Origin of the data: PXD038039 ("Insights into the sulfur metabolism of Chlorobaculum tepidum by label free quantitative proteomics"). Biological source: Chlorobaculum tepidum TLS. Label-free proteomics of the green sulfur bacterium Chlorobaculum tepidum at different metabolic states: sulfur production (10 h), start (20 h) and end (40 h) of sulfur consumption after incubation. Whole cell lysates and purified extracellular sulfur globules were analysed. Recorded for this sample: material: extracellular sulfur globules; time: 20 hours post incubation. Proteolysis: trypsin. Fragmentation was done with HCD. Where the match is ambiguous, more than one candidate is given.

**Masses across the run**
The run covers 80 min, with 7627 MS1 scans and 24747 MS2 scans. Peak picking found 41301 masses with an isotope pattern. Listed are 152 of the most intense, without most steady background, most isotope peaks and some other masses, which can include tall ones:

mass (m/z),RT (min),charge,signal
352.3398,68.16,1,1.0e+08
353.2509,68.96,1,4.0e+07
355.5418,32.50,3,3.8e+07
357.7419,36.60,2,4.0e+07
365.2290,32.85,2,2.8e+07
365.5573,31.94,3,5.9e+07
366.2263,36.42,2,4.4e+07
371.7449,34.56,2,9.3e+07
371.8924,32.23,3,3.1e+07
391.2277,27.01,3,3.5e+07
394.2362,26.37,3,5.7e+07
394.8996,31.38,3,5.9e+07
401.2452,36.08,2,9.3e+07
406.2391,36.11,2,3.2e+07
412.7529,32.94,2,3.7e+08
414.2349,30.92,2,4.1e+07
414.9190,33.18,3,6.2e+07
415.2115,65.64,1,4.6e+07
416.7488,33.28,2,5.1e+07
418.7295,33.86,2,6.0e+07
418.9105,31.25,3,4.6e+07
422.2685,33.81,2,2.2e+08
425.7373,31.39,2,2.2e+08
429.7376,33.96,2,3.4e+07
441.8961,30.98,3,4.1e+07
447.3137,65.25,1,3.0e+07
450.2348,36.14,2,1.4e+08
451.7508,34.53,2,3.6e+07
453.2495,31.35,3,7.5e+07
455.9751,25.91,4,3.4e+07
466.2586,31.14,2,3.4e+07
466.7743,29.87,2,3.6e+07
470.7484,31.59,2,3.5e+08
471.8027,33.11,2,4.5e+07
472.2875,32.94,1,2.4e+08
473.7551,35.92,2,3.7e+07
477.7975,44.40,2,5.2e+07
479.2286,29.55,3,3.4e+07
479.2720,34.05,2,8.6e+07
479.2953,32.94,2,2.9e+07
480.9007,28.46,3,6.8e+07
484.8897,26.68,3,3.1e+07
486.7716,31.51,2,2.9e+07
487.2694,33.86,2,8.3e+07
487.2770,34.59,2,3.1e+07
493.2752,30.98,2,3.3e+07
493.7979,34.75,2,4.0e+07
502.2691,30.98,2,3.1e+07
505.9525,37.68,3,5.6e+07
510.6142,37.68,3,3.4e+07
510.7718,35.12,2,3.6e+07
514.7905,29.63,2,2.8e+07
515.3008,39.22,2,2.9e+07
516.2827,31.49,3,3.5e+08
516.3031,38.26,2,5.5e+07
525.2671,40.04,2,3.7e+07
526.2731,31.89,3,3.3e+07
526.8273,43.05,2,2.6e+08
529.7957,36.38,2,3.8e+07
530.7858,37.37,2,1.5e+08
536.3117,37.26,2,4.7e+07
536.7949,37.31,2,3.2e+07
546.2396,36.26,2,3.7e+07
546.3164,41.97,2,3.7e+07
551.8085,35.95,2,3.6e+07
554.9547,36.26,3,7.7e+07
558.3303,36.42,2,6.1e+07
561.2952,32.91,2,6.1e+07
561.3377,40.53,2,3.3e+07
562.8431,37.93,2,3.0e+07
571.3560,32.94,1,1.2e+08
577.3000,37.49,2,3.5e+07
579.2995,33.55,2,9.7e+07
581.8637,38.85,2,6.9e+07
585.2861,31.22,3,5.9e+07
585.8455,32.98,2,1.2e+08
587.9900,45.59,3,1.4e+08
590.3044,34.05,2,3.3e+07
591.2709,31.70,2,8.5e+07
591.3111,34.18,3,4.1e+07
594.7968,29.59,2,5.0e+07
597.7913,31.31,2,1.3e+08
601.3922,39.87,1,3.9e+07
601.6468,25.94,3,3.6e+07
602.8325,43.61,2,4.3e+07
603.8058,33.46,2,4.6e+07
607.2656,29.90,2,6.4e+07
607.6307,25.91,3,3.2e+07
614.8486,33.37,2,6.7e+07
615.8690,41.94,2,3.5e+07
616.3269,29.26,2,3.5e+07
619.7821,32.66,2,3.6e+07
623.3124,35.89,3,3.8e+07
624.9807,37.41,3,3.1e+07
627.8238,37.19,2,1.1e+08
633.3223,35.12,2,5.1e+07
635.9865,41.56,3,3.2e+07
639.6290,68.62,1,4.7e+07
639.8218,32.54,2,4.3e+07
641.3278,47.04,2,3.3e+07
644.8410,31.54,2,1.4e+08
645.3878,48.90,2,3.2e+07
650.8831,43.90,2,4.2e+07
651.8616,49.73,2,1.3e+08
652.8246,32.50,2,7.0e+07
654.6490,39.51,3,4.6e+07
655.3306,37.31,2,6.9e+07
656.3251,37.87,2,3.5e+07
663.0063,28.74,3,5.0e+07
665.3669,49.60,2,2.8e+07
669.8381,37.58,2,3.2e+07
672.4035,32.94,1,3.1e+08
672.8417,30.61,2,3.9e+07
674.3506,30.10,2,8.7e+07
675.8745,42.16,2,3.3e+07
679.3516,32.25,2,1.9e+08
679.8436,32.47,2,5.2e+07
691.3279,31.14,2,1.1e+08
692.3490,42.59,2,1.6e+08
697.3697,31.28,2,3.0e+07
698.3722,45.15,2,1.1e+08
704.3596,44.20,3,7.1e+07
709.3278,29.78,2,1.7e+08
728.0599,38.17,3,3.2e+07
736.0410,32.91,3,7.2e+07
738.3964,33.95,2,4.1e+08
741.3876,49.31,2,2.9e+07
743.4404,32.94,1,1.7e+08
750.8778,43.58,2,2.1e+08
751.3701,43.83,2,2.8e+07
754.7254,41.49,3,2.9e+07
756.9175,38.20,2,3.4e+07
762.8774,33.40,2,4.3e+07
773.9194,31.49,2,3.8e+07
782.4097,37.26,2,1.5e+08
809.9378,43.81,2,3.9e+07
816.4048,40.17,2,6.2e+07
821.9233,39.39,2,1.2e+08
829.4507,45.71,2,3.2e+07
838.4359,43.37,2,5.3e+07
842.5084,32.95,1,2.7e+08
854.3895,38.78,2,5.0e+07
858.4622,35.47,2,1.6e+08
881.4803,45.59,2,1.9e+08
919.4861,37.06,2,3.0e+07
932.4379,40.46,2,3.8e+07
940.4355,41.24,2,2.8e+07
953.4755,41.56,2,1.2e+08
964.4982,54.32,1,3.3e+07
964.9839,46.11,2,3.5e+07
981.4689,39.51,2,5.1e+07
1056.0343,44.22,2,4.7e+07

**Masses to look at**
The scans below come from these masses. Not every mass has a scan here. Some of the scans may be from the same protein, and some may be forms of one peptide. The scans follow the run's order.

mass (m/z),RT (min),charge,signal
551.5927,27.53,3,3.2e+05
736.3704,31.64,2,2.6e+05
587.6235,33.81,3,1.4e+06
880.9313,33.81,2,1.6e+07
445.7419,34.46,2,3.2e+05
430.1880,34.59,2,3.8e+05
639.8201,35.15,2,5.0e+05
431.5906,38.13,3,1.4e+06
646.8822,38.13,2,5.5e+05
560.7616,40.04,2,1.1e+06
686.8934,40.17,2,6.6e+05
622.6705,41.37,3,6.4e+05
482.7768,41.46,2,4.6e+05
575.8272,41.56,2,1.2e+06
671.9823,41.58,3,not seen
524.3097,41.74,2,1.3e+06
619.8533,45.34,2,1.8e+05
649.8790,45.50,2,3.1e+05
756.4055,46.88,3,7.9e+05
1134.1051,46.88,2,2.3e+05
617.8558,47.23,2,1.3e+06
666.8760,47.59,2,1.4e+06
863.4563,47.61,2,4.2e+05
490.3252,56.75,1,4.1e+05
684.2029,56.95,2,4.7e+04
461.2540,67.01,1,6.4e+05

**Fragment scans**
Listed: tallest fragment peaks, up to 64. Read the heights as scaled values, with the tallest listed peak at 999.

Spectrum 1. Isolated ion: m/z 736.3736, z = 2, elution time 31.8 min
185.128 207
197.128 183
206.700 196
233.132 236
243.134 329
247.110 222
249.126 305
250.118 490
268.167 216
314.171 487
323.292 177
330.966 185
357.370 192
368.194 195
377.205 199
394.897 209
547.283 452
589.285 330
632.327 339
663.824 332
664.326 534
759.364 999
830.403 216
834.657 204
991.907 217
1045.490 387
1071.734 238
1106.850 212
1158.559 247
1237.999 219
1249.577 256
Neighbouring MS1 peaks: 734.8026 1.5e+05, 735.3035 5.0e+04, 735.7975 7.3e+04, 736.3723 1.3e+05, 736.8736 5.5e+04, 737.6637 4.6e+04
Putative IDs:
#1 IEALNTAPDATEAR (confidence 90%)
Protein: Holliday junction branch migration complex subunit RuvB (ruvB, Q8KC00)
Labelled peaks:
185.128 207 ?
197.128 183 ?
206.700 196 ?
233.132 236 ?
243.134 329 b2
247.110 222 ?
249.126 305 ?
250.118 490 ?
268.167 216 ?
314.171 487 b3
323.292 177 ?
330.966 185 ?
357.370 192 ?
368.194 195 ?
377.205 199 ?
394.897 209 ?
547.283 452 y5
589.285 330 ?
632.327 339 ?
663.824 332 ?
664.326 534 ?
759.364 999 y7
830.403 216 y8
834.657 204 ?
991.907 217 ?
1045.490 387 y10
1071.734 238 ?
1106.850 212 ?
1158.559 247 ?
1237.999 219 ?
1249.577 256 ?

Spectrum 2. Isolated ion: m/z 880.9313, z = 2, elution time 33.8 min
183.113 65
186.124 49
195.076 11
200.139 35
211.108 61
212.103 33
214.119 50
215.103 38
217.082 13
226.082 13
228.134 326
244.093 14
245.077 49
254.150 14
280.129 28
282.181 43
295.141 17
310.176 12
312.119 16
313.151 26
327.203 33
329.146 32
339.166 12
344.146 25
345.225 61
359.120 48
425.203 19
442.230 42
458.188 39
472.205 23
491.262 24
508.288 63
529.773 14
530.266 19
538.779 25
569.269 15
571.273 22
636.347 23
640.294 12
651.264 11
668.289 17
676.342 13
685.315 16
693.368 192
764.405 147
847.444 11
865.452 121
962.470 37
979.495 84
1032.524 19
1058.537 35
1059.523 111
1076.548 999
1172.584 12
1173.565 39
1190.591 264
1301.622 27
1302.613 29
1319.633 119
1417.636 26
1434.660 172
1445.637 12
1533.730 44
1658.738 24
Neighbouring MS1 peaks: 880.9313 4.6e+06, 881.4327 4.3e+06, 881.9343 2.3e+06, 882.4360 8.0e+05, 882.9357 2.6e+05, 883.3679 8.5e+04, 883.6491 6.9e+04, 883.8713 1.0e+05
Putative IDs:
#1 LNVDENPNTAGQYGIR (confidence 99%)
Protein: Thioredoxin 2 (trx2, Q8KE49)
Labelled peaks:
183.113 65 ?
186.124 49 NV-CO internal
195.076 11 ?
200.139 35 a2
211.108 61 b2-NH3
212.103 33 NP internal
214.119 50 NV internal
215.103 38 VD internal
217.082 13 DE-CO internal
226.082 13 EN-H2O internal
228.134 326 b2
244.093 14 EN internal
245.077 49 DE internal
254.150 14 ?
280.129 28 ?
282.181 43 ?
295.141 17 PNT-H2O internal
310.176 12 b3-NH3
312.119 16 ?
313.151 26 PNT internal
327.203 33 b3
329.146 32 NVD internal
339.166 12 ?
344.146 25 VDE internal
345.225 61 y3
359.120 48 DEN internal
425.203 19 b4-NH3
442.230 42 b4
458.188 39 NVDE internal
472.205 23 ?
491.262 24 y4-NH3
508.288 63 y4
529.773 14 y10-H2O²⁺
530.266 19 y10-NH3²⁺
538.779 25 y10²⁺
569.269 15 PNTAGQ internal
571.273 22 b5
636.347 23 y5
640.294 12 ?
651.264 11 ?
668.289 17 b6-NH3
676.342 13 y6-NH3
685.315 16 b6
693.368 192 y6
764.405 147 y7
847.444 11 y8-H2O
865.452 121 y8
962.470 37 y9-NH3
979.495 84 y9
1032.524 19 ?
1058.537 35 y10-H2O
1059.523 111 y10-NH3
1076.548 999 y10
1172.584 12 y11-H2O
1173.565 39 y11-NH3
1190.591 264 y11
1301.622 27 y12-H2O
1302.613 29 y12-NH3
1319.633 119 y12
1417.636 26 y13-NH3
1434.660 172 y13
1445.637 12 ?
1533.730 44 y14
1658.738 24 ?

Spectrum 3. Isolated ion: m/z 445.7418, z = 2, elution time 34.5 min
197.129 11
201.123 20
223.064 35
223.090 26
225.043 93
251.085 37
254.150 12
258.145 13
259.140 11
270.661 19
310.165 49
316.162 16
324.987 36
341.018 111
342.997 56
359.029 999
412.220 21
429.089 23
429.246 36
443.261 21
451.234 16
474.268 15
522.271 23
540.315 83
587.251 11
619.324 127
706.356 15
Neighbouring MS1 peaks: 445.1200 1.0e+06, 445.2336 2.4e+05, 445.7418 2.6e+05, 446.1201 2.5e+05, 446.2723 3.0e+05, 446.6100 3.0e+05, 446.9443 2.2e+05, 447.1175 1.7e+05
Putative IDs:
#1 ALTMAIDR (confidence 90%)
Protein: Peptide ABC transporter, periplasmic peptide-binding protein (CT1632, Q8KBZ8)
Labelled peaks:
197.129 11 ?
201.123 20 ?
223.064 35 ?
223.090 26 ?
225.043 93 ?
251.085 37 ?
254.150 12 ?
258.145 13 ?
259.140 11 ?
270.661 19 ?
310.165 49 ?
316.162 16 ?
324.987 36 ?
341.018 111 ?
342.997 56 ?
359.029 999 ?
412.220 21 ?
429.089 23 ?
429.246 36 ?
443.261 21 ?
451.234 16 ?
474.268 15 y4
522.271 23 ?
540.315 83 ?
587.251 11 ?
619.324 127 ?
706.356 15 y6

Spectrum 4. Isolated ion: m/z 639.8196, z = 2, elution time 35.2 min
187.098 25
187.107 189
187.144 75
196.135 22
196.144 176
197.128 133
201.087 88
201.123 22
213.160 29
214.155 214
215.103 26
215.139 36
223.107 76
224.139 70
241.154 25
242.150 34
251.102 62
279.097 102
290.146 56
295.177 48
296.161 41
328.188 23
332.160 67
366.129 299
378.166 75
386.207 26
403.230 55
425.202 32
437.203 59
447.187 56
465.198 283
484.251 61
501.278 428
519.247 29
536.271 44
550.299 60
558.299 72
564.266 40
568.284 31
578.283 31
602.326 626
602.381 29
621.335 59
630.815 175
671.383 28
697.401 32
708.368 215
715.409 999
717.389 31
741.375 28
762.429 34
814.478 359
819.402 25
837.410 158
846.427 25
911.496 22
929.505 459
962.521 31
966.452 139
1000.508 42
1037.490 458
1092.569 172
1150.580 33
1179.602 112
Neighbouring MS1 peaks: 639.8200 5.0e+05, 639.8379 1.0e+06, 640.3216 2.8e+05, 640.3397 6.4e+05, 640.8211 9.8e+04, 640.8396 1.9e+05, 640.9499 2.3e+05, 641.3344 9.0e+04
Putative IDs:
#1 QIAEESAFIDR (confidence 99%)
Protein: Magnesium chelatase, subunit I, putative (CT0063, Q8KGA5)
Labelled peaks:
187.098 25 ?
187.107 189 ?
187.144 75 ?
196.135 22 ?
196.144 176 ?
197.128 133 ?
201.087 88 ?
201.123 22 ?
213.160 29 ?
214.155 214 a2
215.103 26 ?
215.139 36 ?
223.107 76 ?
224.139 70 b2-H2O
241.154 25 ?
242.150 34 b2
251.102 62 ?
279.097 102 ?
290.146 56 y2
295.177 48 b3-H2O
296.161 41 b3-NH3
328.188 23 ?
332.160 67 ?
366.129 299 ?
378.166 75 ?
386.207 26 y3-NH3
403.230 55 y3
425.202 32 b4-NH3
437.203 59 ?
447.187 56 ?
465.198 283 ?
484.251 61 ?
501.278 428 ?
519.247 29 y9²⁺
536.271 44 ?
550.299 60 y4
558.299 72 ?
564.266 40 ?
568.284 31 ?
578.283 31 ?
602.326 626 ?
602.381 29 ?
621.335 59 y5
630.815 175 precursor-H2O²⁺
671.383 28 ?
697.401 32 ?
708.368 215 y6
715.409 999 ?
717.389 31 ?
741.375 28 ?
762.429 34 ?
814.478 359 ?
819.402 25 y7-H2O
837.410 158 y7
846.427 25 ?
911.496 22 ?
929.505 459 ?
962.521 31 ?
966.452 139 y8
1000.508 42 ?
1037.490 458 y9
1092.569 172 ?
1150.580 33 y10
1179.602 112 ?
Likely also present: VSYDVITPSAAR (2+), giving b2 187.11; b4 465.20; y5 501.28; b5 564.27; y6 602.33; y7 715.41; y8 814.48; y9 929.51; y10 1092.57; y11 1179.60

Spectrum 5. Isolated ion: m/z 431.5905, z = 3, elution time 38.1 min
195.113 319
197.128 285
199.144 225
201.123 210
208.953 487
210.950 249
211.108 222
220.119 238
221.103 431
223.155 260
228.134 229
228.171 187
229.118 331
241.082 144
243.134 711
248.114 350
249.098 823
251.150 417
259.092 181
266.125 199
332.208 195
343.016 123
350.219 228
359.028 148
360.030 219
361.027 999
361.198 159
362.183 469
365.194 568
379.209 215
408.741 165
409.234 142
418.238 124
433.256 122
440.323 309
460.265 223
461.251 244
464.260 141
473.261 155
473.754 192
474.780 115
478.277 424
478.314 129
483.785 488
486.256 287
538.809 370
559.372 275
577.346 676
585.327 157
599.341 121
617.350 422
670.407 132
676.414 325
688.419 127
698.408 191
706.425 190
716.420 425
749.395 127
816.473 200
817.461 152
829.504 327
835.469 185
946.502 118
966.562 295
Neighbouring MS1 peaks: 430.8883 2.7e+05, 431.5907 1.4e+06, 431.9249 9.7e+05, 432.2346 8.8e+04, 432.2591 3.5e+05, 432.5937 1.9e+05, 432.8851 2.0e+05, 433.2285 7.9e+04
Putative IDs:
#1 VVQHLVKVEEL (confidence 99%)
Protein: Large ribosomal subunit protein uL30 (rpmD, Q8KAI9)
Labelled peaks:
195.113 319 ?
197.128 285 ?
199.144 225 b2
201.123 210 ?
208.953 487 ?
210.950 249 ?
211.108 222 ?
220.119 238 ?
221.103 431 ?
223.155 260 ?
228.134 229 ?
228.171 187 ?
229.118 331 ?
241.082 144 ?
243.134 711 y2-H2O
248.114 350 ?
249.098 823 ?
251.150 417 ?
259.092 181 ?
266.125 199 ?
332.208 195 ?
343.016 123 ?
350.219 228 HLV internal
359.028 148 ?
360.030 219 ?
361.027 999 ?
361.198 159 ?
362.183 469 ?
365.194 568 VQH internal
379.209 215 QHL internal
408.741 165 ?
409.234 142 ?
418.238 124 ?
433.256 122 ?
440.323 309 LVKV internal
460.265 223 ?
461.251 244 ?
464.260 141 b4
473.261 155 ?
473.754 192 ?
474.780 115 y8-H2O²⁺
478.277 424 VQHL internal
478.314 129 HLVK internal
483.785 488 y8²⁺
486.256 287 KVEE internal
538.809 370 y9-H2O²⁺
559.372 275 ?
577.346 676 b5
585.327 157 ?
599.341 121 y5-H2O
617.350 422 y5
670.407 132 ?
676.414 325 b6
688.419 127 ?
698.408 191 y6-H2O
706.425 190 ?
716.420 425 y6
749.395 127 ?
816.473 200 ?
817.461 152 ?
829.504 327 y7
835.469 185 ?
946.502 118 ?
966.562 295 y8

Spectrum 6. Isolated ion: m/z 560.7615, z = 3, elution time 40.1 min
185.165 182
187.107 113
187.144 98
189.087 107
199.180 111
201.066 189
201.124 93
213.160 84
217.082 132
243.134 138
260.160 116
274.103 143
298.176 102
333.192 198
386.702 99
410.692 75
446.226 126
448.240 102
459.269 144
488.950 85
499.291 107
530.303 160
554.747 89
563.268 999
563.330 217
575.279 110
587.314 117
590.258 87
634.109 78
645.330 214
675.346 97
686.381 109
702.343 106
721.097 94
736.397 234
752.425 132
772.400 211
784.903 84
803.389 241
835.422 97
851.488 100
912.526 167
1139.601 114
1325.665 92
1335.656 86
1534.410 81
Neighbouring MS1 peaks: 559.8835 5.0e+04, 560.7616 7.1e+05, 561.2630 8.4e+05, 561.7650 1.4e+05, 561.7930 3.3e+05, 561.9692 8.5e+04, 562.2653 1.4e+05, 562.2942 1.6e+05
Putative IDs: none found

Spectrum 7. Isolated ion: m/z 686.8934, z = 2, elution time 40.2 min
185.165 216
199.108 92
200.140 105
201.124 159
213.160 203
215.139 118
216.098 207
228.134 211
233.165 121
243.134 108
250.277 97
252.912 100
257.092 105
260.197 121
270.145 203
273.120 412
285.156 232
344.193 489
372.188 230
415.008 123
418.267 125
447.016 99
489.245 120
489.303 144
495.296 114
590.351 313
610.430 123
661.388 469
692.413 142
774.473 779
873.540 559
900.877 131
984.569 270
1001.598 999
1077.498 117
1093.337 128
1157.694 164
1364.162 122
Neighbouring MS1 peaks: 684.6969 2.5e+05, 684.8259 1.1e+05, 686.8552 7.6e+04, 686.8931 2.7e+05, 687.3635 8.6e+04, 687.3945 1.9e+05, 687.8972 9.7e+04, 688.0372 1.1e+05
Putative IDs:
#1 SGAGVQVLATASALK (confidence 99%)
Protein: Coenzyme A biosynthesis bifunctional protein CoaBC (dfp, Q8KFW3)
Labelled peaks:
185.165 216 VL-CO internal
199.108 92 ?
200.140 105 VQ-CO internal
201.124 159 ?
213.160 203 VL internal
215.139 118 ?
216.098 207 b3
228.134 211 VQ internal
233.165 121 ?
243.134 108 ?
250.277 97 ?
252.912 100 ?
257.092 105 ?
260.197 121 y2
270.145 203 ?
273.120 412 b4
285.156 232 GVQ internal
344.193 489 a5
372.188 230 b5
415.008 123 ?
418.267 125 y4
447.016 99 ?
489.245 120 ?
489.303 144 y5
495.296 114 ?
590.351 313 y6
610.430 123 ?
661.388 469 y7
692.413 142 ?
774.473 779 y8
873.540 559 y9
900.877 131 ?
984.569 270 y10-NH3
1001.598 999 y10
1077.498 117 ?
1093.337 128 ?
1157.694 164 y12
1364.162 122 ?

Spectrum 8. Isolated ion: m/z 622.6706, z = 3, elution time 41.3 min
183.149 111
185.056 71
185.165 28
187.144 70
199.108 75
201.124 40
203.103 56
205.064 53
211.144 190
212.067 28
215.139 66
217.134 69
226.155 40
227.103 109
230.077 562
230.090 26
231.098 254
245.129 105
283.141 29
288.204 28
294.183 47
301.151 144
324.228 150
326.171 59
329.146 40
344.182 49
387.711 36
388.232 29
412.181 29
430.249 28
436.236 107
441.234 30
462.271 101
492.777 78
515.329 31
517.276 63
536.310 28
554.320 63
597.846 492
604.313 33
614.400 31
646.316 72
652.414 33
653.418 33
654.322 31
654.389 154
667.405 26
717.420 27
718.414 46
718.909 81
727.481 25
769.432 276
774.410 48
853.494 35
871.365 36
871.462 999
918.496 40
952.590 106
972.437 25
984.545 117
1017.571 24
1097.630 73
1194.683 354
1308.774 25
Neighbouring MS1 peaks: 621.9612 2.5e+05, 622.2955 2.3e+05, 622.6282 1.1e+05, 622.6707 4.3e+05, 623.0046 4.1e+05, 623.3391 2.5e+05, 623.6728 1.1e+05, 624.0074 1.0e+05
Putative IDs:
#1 DGGVTELPLLPKEEAAAR (confidence 99%)
Protein: Coenzyme A biosynthesis bifunctional protein CoaBC (dfp, Q8KFW3)
Labelled peaks:
183.149 111 LP-CO internal
185.056 71 ?
185.165 28 ?
187.144 70 ?
199.108 75 ?
201.124 40 VT internal
203.103 56 TE-CO internal
205.064 53 ?
211.144 190 LP internal
212.067 28 b3-H2O
215.139 66 ?
217.134 69 ?
226.155 40 PK internal
227.103 109 ?
230.077 562 b3
230.090 26 ?
231.098 254 TE internal
245.129 105 ?
283.141 29 ?
288.204 28 ?
294.183 47 ?
301.151 144 a4
324.228 150 LPL internal
326.171 59 TEL-H2O internal
329.146 40 b4
344.182 49 TEL internal
387.711 36 y7²⁺
388.232 29 y4
412.181 29 b5-H2O
430.249 28 ?
436.236 107 y8²⁺
441.234 30 TELP internal
462.271 101 ?
492.777 78 y9²⁺
515.329 31 ?
517.276 63 y5
536.310 28 ?
554.320 63 ?
597.846 492 y11²⁺
604.313 33 ?
614.400 31 ?
646.316 72 y6
652.414 33 ?
653.418 33 ?
654.322 31 ?
654.389 154 y12²⁺
667.405 26 ?
717.420 27 ?
718.414 46 ?
718.909 81 y13²⁺
727.481 25 ?
769.432 276 y14²⁺
774.410 48 y7
853.494 35 ?
871.365 36 ?
871.462 999 y8
918.496 40 ?
952.590 106 ?
972.437 25 ?
984.545 117 y9
1017.571 24 ?
1097.630 73 y10
1194.683 354 y11
1308.774 25 ?

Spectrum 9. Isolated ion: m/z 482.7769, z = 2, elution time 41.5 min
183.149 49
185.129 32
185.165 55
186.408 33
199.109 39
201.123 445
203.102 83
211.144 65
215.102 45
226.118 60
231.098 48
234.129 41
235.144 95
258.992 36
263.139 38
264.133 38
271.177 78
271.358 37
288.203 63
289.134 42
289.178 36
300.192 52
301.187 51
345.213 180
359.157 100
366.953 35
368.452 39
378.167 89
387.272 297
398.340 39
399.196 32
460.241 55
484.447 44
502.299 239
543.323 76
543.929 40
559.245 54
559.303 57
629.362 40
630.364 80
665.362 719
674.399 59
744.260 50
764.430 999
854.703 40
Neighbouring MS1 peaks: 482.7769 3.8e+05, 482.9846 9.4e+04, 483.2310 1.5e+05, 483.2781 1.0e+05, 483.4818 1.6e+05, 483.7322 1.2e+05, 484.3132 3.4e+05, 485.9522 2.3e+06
Putative IDs:
#1 SIVYDVLR (confidence 99%)
Protein: Magnesium chelatase, subunit I, putative (CT0063, Q8KGA5)
Labelled peaks:
183.149 49 ?
185.129 32 ?
185.165 55 ?
186.408 33 ?
199.109 39 ?
201.123 445 b2
203.102 83 ?
211.144 65 ?
215.102 45 DV internal
226.118 60 ?
231.098 48 ?
234.129 41 ?
235.144 95 VY-CO internal
258.992 36 ?
263.139 38 VY internal
264.133 38 ?
271.177 78 y2-NH3
271.358 37 ?
288.203 63 y2
289.134 42 ?
289.178 36 ?
300.192 52 b3
301.187 51 ?
345.213 180 ?
359.157 100 ?
366.953 35 ?
368.452 39 ?
378.167 89 VYD internal
387.272 297 y3
398.340 39 ?
399.196 32 ?
460.241 55 ?
484.447 44 ?
502.299 239 y4
543.323 76 ?
543.929 40 ?
559.245 54 ?
559.303 57 ?
629.362 40 ?
630.364 80 ?
665.362 719 y5
674.399 59 ?
744.260 50 ?
764.430 999 y6
854.703 40 ?

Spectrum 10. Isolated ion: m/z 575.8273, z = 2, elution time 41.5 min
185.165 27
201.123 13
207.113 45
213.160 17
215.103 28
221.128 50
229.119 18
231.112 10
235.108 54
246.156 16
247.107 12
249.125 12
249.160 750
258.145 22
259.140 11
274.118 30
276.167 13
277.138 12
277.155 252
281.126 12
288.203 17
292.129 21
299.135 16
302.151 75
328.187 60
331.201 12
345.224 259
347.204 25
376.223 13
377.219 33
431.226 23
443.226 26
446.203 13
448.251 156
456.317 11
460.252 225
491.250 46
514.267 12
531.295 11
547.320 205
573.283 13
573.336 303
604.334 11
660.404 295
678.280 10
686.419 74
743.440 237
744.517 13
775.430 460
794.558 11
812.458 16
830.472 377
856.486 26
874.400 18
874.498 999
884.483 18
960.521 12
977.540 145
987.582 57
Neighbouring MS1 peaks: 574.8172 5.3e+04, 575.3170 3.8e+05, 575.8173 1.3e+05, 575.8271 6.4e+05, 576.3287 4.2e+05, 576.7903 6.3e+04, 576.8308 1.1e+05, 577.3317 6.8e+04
Putative IDs:
#1 YIVDLVTATR (confidence 99%)
Protein: Magnesium chelatase, subunit I, putative (CT0063, Q8KGA5)
Labelled peaks:
185.165 27 IV-CO internal
201.123 13 VT internal
207.113 45 ?
213.160 17 IV internal
215.103 28 VD internal
221.128 50 ?
229.119 18 DL internal
231.112 10 ?
235.108 54 ?
246.156 16 ?
247.107 12 ?
249.125 12 ?
249.160 750 a2
258.145 22 ?
259.140 11 b2-H2O
274.118 30 ?
276.167 13 y2
277.138 12 ?
277.155 252 b2
281.126 12 ?
288.203 17 ?
292.129 21 ?
299.135 16 ?
302.151 75 ?
328.187 60 IVD internal
331.201 12 ?
345.224 259 ?
347.204 25 y3
376.223 13 b3
377.219 33 ?
431.226 23 y4-NH3
443.226 26 ?
446.203 13 ?
448.251 156 y4
456.317 11 ?
460.252 225 ?
491.250 46 b4
514.267 12 ?
531.295 11 ?
547.320 205 y5
573.283 13 ?
573.336 303 ?
604.334 11 b5
660.404 295 y6
678.280 10 ?
686.419 74 ?
743.440 237 ?
744.517 13 ?
775.430 460 y7
794.558 11 ?
812.458 16 ?
830.472 377 ?
856.486 26 y8-H2O
874.400 18 ?
874.498 999 y8
884.483 18 ?
960.521 12 ?
977.540 145 ?
987.582 57 y9

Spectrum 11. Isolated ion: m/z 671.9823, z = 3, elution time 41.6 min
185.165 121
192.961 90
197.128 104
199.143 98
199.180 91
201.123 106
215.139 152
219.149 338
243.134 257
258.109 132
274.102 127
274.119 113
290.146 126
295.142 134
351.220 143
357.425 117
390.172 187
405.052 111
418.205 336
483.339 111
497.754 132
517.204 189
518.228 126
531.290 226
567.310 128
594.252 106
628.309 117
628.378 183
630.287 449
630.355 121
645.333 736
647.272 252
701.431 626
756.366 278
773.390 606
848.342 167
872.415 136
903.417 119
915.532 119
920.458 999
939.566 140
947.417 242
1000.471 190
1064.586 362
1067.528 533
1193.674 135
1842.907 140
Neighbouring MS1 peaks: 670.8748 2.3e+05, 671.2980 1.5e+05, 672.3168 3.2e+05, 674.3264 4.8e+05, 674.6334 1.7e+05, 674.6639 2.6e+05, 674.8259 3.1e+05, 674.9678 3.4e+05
Putative IDs:
#1 IEM[Oxidation]QESNVFFQNLQDR (confidence 99%)
Protein: Peptide ABC transporter, periplasmic peptide-binding protein (CT1632, Q8KBZ8)
Labelled peaks:
185.165 121 ?
192.961 90 ?
197.128 104 ?
199.143 98 ?
199.180 91 ?
201.123 106 ?
215.139 152 a2
219.149 338 ?
243.134 257 b2
258.109 132 QE internal
274.102 127 ?
274.119 113 ?
290.146 126 y2
295.142 134 FF internal
351.220 143 ?
357.425 117 ?
390.172 187 b3
405.052 111 ?
418.205 336 y3
483.339 111 ?
497.754 132 ?
517.204 189 ?
518.228 126 b4
531.290 226 y4
567.310 128 ?
594.252 106 ?
628.309 117 y5-NH3
628.378 183 ?
630.287 449 ?
630.355 121 ?
645.333 736 y5
647.272 252 b5
701.431 626 ?
756.366 278 y6-NH3
773.390 606 y6
848.342 167 b7
872.415 136 ?
903.417 119 ?
915.532 119 ?
920.458 999 y7
939.566 140 ?
947.417 242 b8
1000.471 190 ?
1064.586 362 ?
1067.528 533 y8
1193.674 135 ?
1842.907 140 ?

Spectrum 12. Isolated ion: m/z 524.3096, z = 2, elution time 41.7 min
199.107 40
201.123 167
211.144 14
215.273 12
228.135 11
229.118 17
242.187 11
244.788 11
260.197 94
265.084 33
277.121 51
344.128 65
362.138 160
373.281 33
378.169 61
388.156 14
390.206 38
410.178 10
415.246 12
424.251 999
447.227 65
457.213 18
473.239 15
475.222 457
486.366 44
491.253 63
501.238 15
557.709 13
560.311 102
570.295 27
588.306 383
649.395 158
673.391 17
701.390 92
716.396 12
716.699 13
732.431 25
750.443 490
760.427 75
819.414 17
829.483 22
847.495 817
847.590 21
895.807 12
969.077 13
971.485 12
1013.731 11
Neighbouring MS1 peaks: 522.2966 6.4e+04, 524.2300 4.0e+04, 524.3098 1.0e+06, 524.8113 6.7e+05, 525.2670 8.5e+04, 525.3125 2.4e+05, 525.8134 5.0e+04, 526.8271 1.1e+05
Putative IDs:
#1 SIPTM[Dioxidation]LIIK (confidence 90%)
Protein: Thioredoxin 2 (trx2, Q8KE49)
Labelled peaks:
199.107 40 PT internal
201.123 167 b2
211.144 14 IP internal
215.273 12 ?
228.135 11 ?
229.118 17 ?
242.187 11 y2-H2O
244.788 11 ?
260.197 94 y2
265.084 33 TM[Dioxidation] internal
277.121 51 M[Dioxidation]L internal
344.128 65 PTM[Dioxidation]-H2O internal
362.138 160 PTM[Dioxidation] internal
373.281 33 y3
378.169 61 TM[Dioxidation]L internal
388.156 14 ?
390.206 38 M[Dioxidation]LI internal
410.178 10 ?
415.246 12 y7-H2O²⁺
424.251 999 y7²⁺
447.227 65 ?
457.213 18 ?
473.239 15 ?
475.222 457 IPTM[Dioxidation] internal
486.366 44 y4
491.253 63 TM[Dioxidation]LI internal
501.238 15 ?
557.709 13 ?
560.311 102 ?
570.295 27 ?
588.306 383 PTM[Dioxidation]LI internal
649.395 158 y5
673.391 17 ?
701.390 92 PTM[Dioxidation]LII internal
716.396 12 ?
716.699 13 ?
732.431 25 y6-H2O
750.443 490 y6
760.427 75 ?
819.414 17 ?
829.483 22 y7-H2O
847.495 817 y7
847.590 21 ?
895.807 12 ?
969.077 13 ?
971.485 12 ?
1013.731 11 ?

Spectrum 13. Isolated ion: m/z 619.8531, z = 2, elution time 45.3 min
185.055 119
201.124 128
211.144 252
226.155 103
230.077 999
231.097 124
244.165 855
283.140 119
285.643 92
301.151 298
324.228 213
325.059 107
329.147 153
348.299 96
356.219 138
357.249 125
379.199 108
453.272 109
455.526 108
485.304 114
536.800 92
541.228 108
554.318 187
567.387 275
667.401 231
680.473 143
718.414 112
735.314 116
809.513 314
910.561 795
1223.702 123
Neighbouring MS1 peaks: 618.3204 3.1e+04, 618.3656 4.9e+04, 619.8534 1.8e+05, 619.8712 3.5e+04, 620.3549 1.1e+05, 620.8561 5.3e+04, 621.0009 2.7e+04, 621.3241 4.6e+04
Against scan 8, the neutral mass is about 627.30 Da lighter. The peaks in common include that scan's b3 and b4. Moved by the same mass: scan 8's y8 to 244.17 (y2 here), y9 to 357.25 (y3 here), y11 to 567.39 (y5 here).
Putative IDs:
#1 DGGVTELPLLPK (confidence 99%)
Protein: Coenzyme A biosynthesis bifunctional protein CoaBC (dfp, Q8KFW3)
Labelled peaks:
185.055 119 ?
201.124 128 VT internal
211.144 252 LP internal
226.155 103 y2-H2O
230.077 999 b3
231.097 124 TE internal
244.165 855 y2
283.140 119 ?
285.643 92 ?
301.151 298 a4
324.228 213 LPL internal
325.059 107 ?
329.147 153 b4
348.299 96 ?
356.219 138 ?
357.249 125 y3
379.199 108 ?
453.272 109 ELPL internal
455.526 108 ?
485.304 114 ?
536.800 92 ?
541.228 108 b6-H2O
554.318 187 ?
567.387 275 y5
667.401 231 ?
680.473 143 y6
718.414 112 ?
735.314 116 ?
809.513 314 y7
910.561 795 y8
1223.702 123 ?

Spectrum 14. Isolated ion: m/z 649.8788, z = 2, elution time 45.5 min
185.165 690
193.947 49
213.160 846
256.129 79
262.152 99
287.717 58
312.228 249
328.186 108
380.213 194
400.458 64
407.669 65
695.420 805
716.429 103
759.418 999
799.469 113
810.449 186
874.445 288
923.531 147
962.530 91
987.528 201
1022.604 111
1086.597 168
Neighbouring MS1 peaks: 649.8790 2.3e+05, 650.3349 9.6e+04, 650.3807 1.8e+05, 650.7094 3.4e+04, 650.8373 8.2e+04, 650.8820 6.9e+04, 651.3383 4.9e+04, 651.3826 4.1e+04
Putative IDs:
#1 VLVLDPGM[Oxidation]LVAR (confidence 90%)
Protein: TPR domain protein (CT2075, Q8KAT0)
Labelled peaks:
185.165 690 a2
193.947 49 ?
213.160 846 b2
256.129 79 ?
262.152 99 ?
287.717 58 ?
312.228 249 b3
328.186 108 VLD internal
380.213 194 y7²⁺
400.458 64 ?
407.669 65 ?
695.420 805 y7-CH4SO
716.429 103 ?
759.418 999 y7
799.469 113 ?
810.449 186 y8-CH4SO
874.445 288 y8
923.531 147 y9-CH4SO
962.530 91 ?
987.528 201 y9
1022.604 111 y10-CH4SO
1086.597 168 y10

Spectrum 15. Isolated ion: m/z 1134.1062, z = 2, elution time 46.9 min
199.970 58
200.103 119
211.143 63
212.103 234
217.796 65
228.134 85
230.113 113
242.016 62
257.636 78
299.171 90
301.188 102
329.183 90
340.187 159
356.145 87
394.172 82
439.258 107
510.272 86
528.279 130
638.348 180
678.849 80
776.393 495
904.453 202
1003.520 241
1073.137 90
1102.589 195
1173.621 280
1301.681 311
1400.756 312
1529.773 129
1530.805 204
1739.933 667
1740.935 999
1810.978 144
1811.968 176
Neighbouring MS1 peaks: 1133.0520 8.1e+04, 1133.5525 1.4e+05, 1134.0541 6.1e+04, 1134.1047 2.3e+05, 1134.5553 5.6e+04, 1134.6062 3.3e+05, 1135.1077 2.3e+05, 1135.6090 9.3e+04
Putative IDs:
#1 ASAVQAPIEVQAVVQPEEVFR (confidence 99%)
Protein: Magnesium chelatase, subunit I, putative (CT0063, Q8KGA5)
Labelled peaks:
199.970 58 ?
200.103 119 QA internal
211.143 63 PI internal
212.103 234 b3-H2O
217.796 65 ?
228.134 85 VQ internal
230.113 113 b3
242.016 62 ?
257.636 78 ?
299.171 90 AVQ internal
301.188 102 a4
329.183 90 b4
340.187 159 PIE internal
356.145 87 PEE internal
394.172 82 ?
439.258 107 PIEV internal
510.272 86 b6-H2O
528.279 130 b6
638.348 180 PIEVQA internal
678.849 80 ?
776.393 495 y6
904.453 202 y7
1003.520 241 y8
1073.137 90 ?
1102.589 195 y9
1173.621 280 y10
1301.681 311 y11
1400.756 312 y12
1529.773 129 ?
1530.805 204 ?
1739.933 667 y15
1740.935 999 y15 isotope
1810.978 144 y16
1811.968 176 y16 isotope

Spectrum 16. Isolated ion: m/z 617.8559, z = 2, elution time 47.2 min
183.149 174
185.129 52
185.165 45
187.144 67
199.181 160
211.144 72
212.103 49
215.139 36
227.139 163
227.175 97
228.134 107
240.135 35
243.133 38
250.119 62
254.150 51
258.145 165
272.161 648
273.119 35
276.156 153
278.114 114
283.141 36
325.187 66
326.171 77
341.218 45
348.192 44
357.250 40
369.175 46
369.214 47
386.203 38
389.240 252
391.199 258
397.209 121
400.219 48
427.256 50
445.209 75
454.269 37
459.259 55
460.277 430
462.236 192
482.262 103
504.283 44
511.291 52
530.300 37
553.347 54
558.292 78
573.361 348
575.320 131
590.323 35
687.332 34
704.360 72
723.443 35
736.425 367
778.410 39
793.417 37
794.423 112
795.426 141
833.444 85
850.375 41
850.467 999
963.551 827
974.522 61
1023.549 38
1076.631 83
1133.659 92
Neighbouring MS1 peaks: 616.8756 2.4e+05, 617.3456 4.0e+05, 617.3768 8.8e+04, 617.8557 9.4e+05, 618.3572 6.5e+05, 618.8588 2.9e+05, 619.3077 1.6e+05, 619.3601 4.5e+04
Putative IDs:
#1 TGLLNYLALEK (confidence 99%)
Protein: Peptide ABC transporter, periplasmic peptide-binding protein (CT1632, Q8KBZ8)
Labelled peaks:
183.149 174 ?
185.129 52 LA internal
185.165 45 ?
187.144 67 ?
199.181 160 LL-CO internal
211.144 72 ?
212.103 49 ?
215.139 36 LE-CO internal
227.139 163 ?
227.175 97 LL internal
228.134 107 LN internal
240.135 35 ?
243.133 38 LE internal
250.119 62 NY-CO internal
254.150 51 b3-H2O
258.145 165 y2-H2O
272.161 648 b3
273.119 35 ?
276.156 153 y2
278.114 114 NY internal
283.141 36 ?
325.187 66 ?
326.171 77 ?
341.218 45 LLN internal
348.192 44 YLA internal
357.250 40 ?
369.175 46 ?
369.214 47 ?
386.203 38 ?
389.240 252 y3
391.199 258 LNY internal
397.209 121 ?
400.219 48 ?
427.256 50 LALE internal
445.209 75 ?
454.269 37 ?
459.259 55 ?
460.277 430 y4
462.236 192 NYLA internal
482.262 103 b5-NH3
504.283 44 LLNY internal
511.291 52 ?
530.300 37 ?
553.347 54 ?
558.292 78 ?
573.361 348 y5
575.320 131 ?
590.323 35 ?
687.332 34 ?
704.360 72 ?
723.443 35 ?
736.425 367 y6
778.410 39 ?
793.417 37 ?
794.423 112 ?
795.426 141 ?
833.444 85 y7-NH3
850.375 41 ?
850.467 999 y7
963.551 827 y8
974.522 61 ?
1023.549 38 ?
1076.631 83 y9
1133.659 92 y10

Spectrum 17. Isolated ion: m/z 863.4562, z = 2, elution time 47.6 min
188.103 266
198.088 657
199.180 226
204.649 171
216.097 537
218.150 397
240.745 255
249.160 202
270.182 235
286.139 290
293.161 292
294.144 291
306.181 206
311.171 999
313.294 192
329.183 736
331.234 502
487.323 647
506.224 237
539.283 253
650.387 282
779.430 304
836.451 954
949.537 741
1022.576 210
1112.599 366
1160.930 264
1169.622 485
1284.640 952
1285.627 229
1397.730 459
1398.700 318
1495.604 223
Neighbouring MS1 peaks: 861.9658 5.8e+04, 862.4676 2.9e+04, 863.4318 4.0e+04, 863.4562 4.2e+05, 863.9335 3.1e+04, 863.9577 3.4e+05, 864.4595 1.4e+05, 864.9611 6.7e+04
Putative IDs:
#1 QSIIDGYLGEYGVLAK (confidence 99%)
Protein: Peptide ABC transporter, periplasmic peptide-binding protein (CT1632, Q8KBZ8)
Labelled peaks:
188.103 266 a2
198.088 657 b2-H2O
199.180 226 ?
204.649 171 ?
216.097 537 b2
218.150 397 y2
240.745 255 ?
249.160 202 ?
270.182 235 GVL internal
286.139 290 IDG internal
293.161 292 ?
294.144 291 ?
306.181 206 ?
311.171 999 b3-H2O
313.294 192 ?
329.183 736 b3
331.234 502 y3
487.323 647 y5
506.224 237 ?
539.283 253 b5-H2O
650.387 282 y6
779.430 304 y7
836.451 954 y8
949.537 741 y9
1022.576 210 ?
1112.599 366 y10
1160.930 264 ?
1169.622 485 y11
1284.640 952 y12
1285.627 229 ?
1397.730 459 y13
1398.700 318 ?
1495.604 223 ?

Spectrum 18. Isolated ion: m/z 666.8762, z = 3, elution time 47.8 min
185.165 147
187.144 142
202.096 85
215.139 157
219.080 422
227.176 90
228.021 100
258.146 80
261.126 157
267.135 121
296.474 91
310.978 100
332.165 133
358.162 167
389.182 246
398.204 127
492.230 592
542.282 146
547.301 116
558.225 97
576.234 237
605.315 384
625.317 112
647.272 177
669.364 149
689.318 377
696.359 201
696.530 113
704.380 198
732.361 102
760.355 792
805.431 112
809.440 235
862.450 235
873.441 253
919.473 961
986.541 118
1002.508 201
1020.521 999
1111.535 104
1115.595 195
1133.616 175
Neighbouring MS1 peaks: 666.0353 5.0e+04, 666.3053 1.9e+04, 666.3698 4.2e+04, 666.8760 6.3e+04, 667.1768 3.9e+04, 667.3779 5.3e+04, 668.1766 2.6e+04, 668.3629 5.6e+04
Putative IDs: not identified

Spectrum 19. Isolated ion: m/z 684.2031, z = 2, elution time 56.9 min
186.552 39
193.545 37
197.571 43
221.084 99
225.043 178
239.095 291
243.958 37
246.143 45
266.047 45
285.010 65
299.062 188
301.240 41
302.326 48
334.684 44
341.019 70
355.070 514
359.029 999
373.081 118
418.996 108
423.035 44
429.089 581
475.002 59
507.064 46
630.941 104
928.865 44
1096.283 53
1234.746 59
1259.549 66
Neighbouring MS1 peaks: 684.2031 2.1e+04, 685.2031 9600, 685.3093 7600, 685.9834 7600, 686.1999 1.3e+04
Putative IDs: no reliable match

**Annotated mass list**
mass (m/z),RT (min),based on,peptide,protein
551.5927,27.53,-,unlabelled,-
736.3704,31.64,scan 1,IEALNTAPDATEAR,ruvB
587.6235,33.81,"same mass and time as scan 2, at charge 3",LNVDENPNTAGQYGIR,trx2
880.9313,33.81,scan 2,LNVDENPNTAGQYGIR,trx2
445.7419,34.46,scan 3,ALTMAIDR,"Peptide ABC transporter, periplasmic peptide-binding protein (Q8KBZ8)"
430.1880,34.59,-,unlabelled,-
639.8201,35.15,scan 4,QIAEESAFIDR,"Magnesium chelatase, subunit I, putative (Q8KGA5)"
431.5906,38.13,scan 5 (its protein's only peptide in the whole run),VVQHLVKVEEL,rpmD (rests on one peptide)
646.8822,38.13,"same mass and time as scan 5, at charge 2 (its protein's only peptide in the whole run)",VVQHLVKVEEL,rpmD (rests on one peptide)
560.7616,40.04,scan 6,unlabelled,-
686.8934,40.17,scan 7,SGAGVQVLATASALK,dfp
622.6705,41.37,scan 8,DGGVTELPLLPKEEAAAR,dfp
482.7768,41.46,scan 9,SIVYDVLR,"Magnesium chelatase, subunit I, putative (Q8KGA5)"
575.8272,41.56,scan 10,YIVDLVTATR,"Magnesium chelatase, subunit I, putative (Q8KGA5)"
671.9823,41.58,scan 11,IEM[Oxidation]QESNVFFQNLQDR,"Peptide ABC transporter, periplasmic peptide-binding protein (Q8KBZ8)"
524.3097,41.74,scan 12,SIPTM[Dioxidation]LIIK,trx2
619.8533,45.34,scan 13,DGGVTELPLLPK,dfp
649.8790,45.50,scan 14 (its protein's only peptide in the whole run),VLVLDPGM[Oxidation]LVAR,TPR domain protein (Q8KAT0) (rests on one peptide)
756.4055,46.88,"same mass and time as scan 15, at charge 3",ASAVQAPIEVQAVVQPEEVFR,"Magnesium chelatase, subunit I, putative (Q8KGA5)"
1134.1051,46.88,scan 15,ASAVQAPIEVQAVVQPEEVFR,"Magnesium chelatase, subunit I, putative (Q8KGA5)"
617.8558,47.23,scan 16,TGLLNYLALEK,"Peptide ABC transporter, periplasmic peptide-binding protein (Q8KBZ8)"
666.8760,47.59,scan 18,unlabelled,-
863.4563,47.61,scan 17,QSIIDGYLGEYGVLAK,"Peptide ABC transporter, periplasmic peptide-binding protein (Q8KBZ8)"
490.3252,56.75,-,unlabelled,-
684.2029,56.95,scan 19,unlabelled,-
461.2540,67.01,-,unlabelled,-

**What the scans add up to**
- Scans 2 and 12: 2 peptides of Thioredoxin 2 (trx2, Q8KE49). These scans cover residues 59-83 of its 109 residues.
- Scans 3, 11, 16 and 17: 4 peptides of Peptide ABC transporter, periplasmic peptide-binding protein (CT1632, Q8KBZ8). These scans cover residues 38-48, 308-331 and 413-428 of its 542 residues.
- Scans 4, 9, 10 and 15: 4 peptides of Magnesium chelatase, subunit I, putative (CT0063, Q8KGA5). These scans cover residues 13-23, 200-220, 237-246 and 295-302 of its 332 residues.
- Scans 7, 8 and 13: 3 peptides of Coenzyme A biosynthesis bifunctional protein CoaBC (dfp, Q8KFW3). These scans cover residues 30-44 and 378-395 of its 406 residues.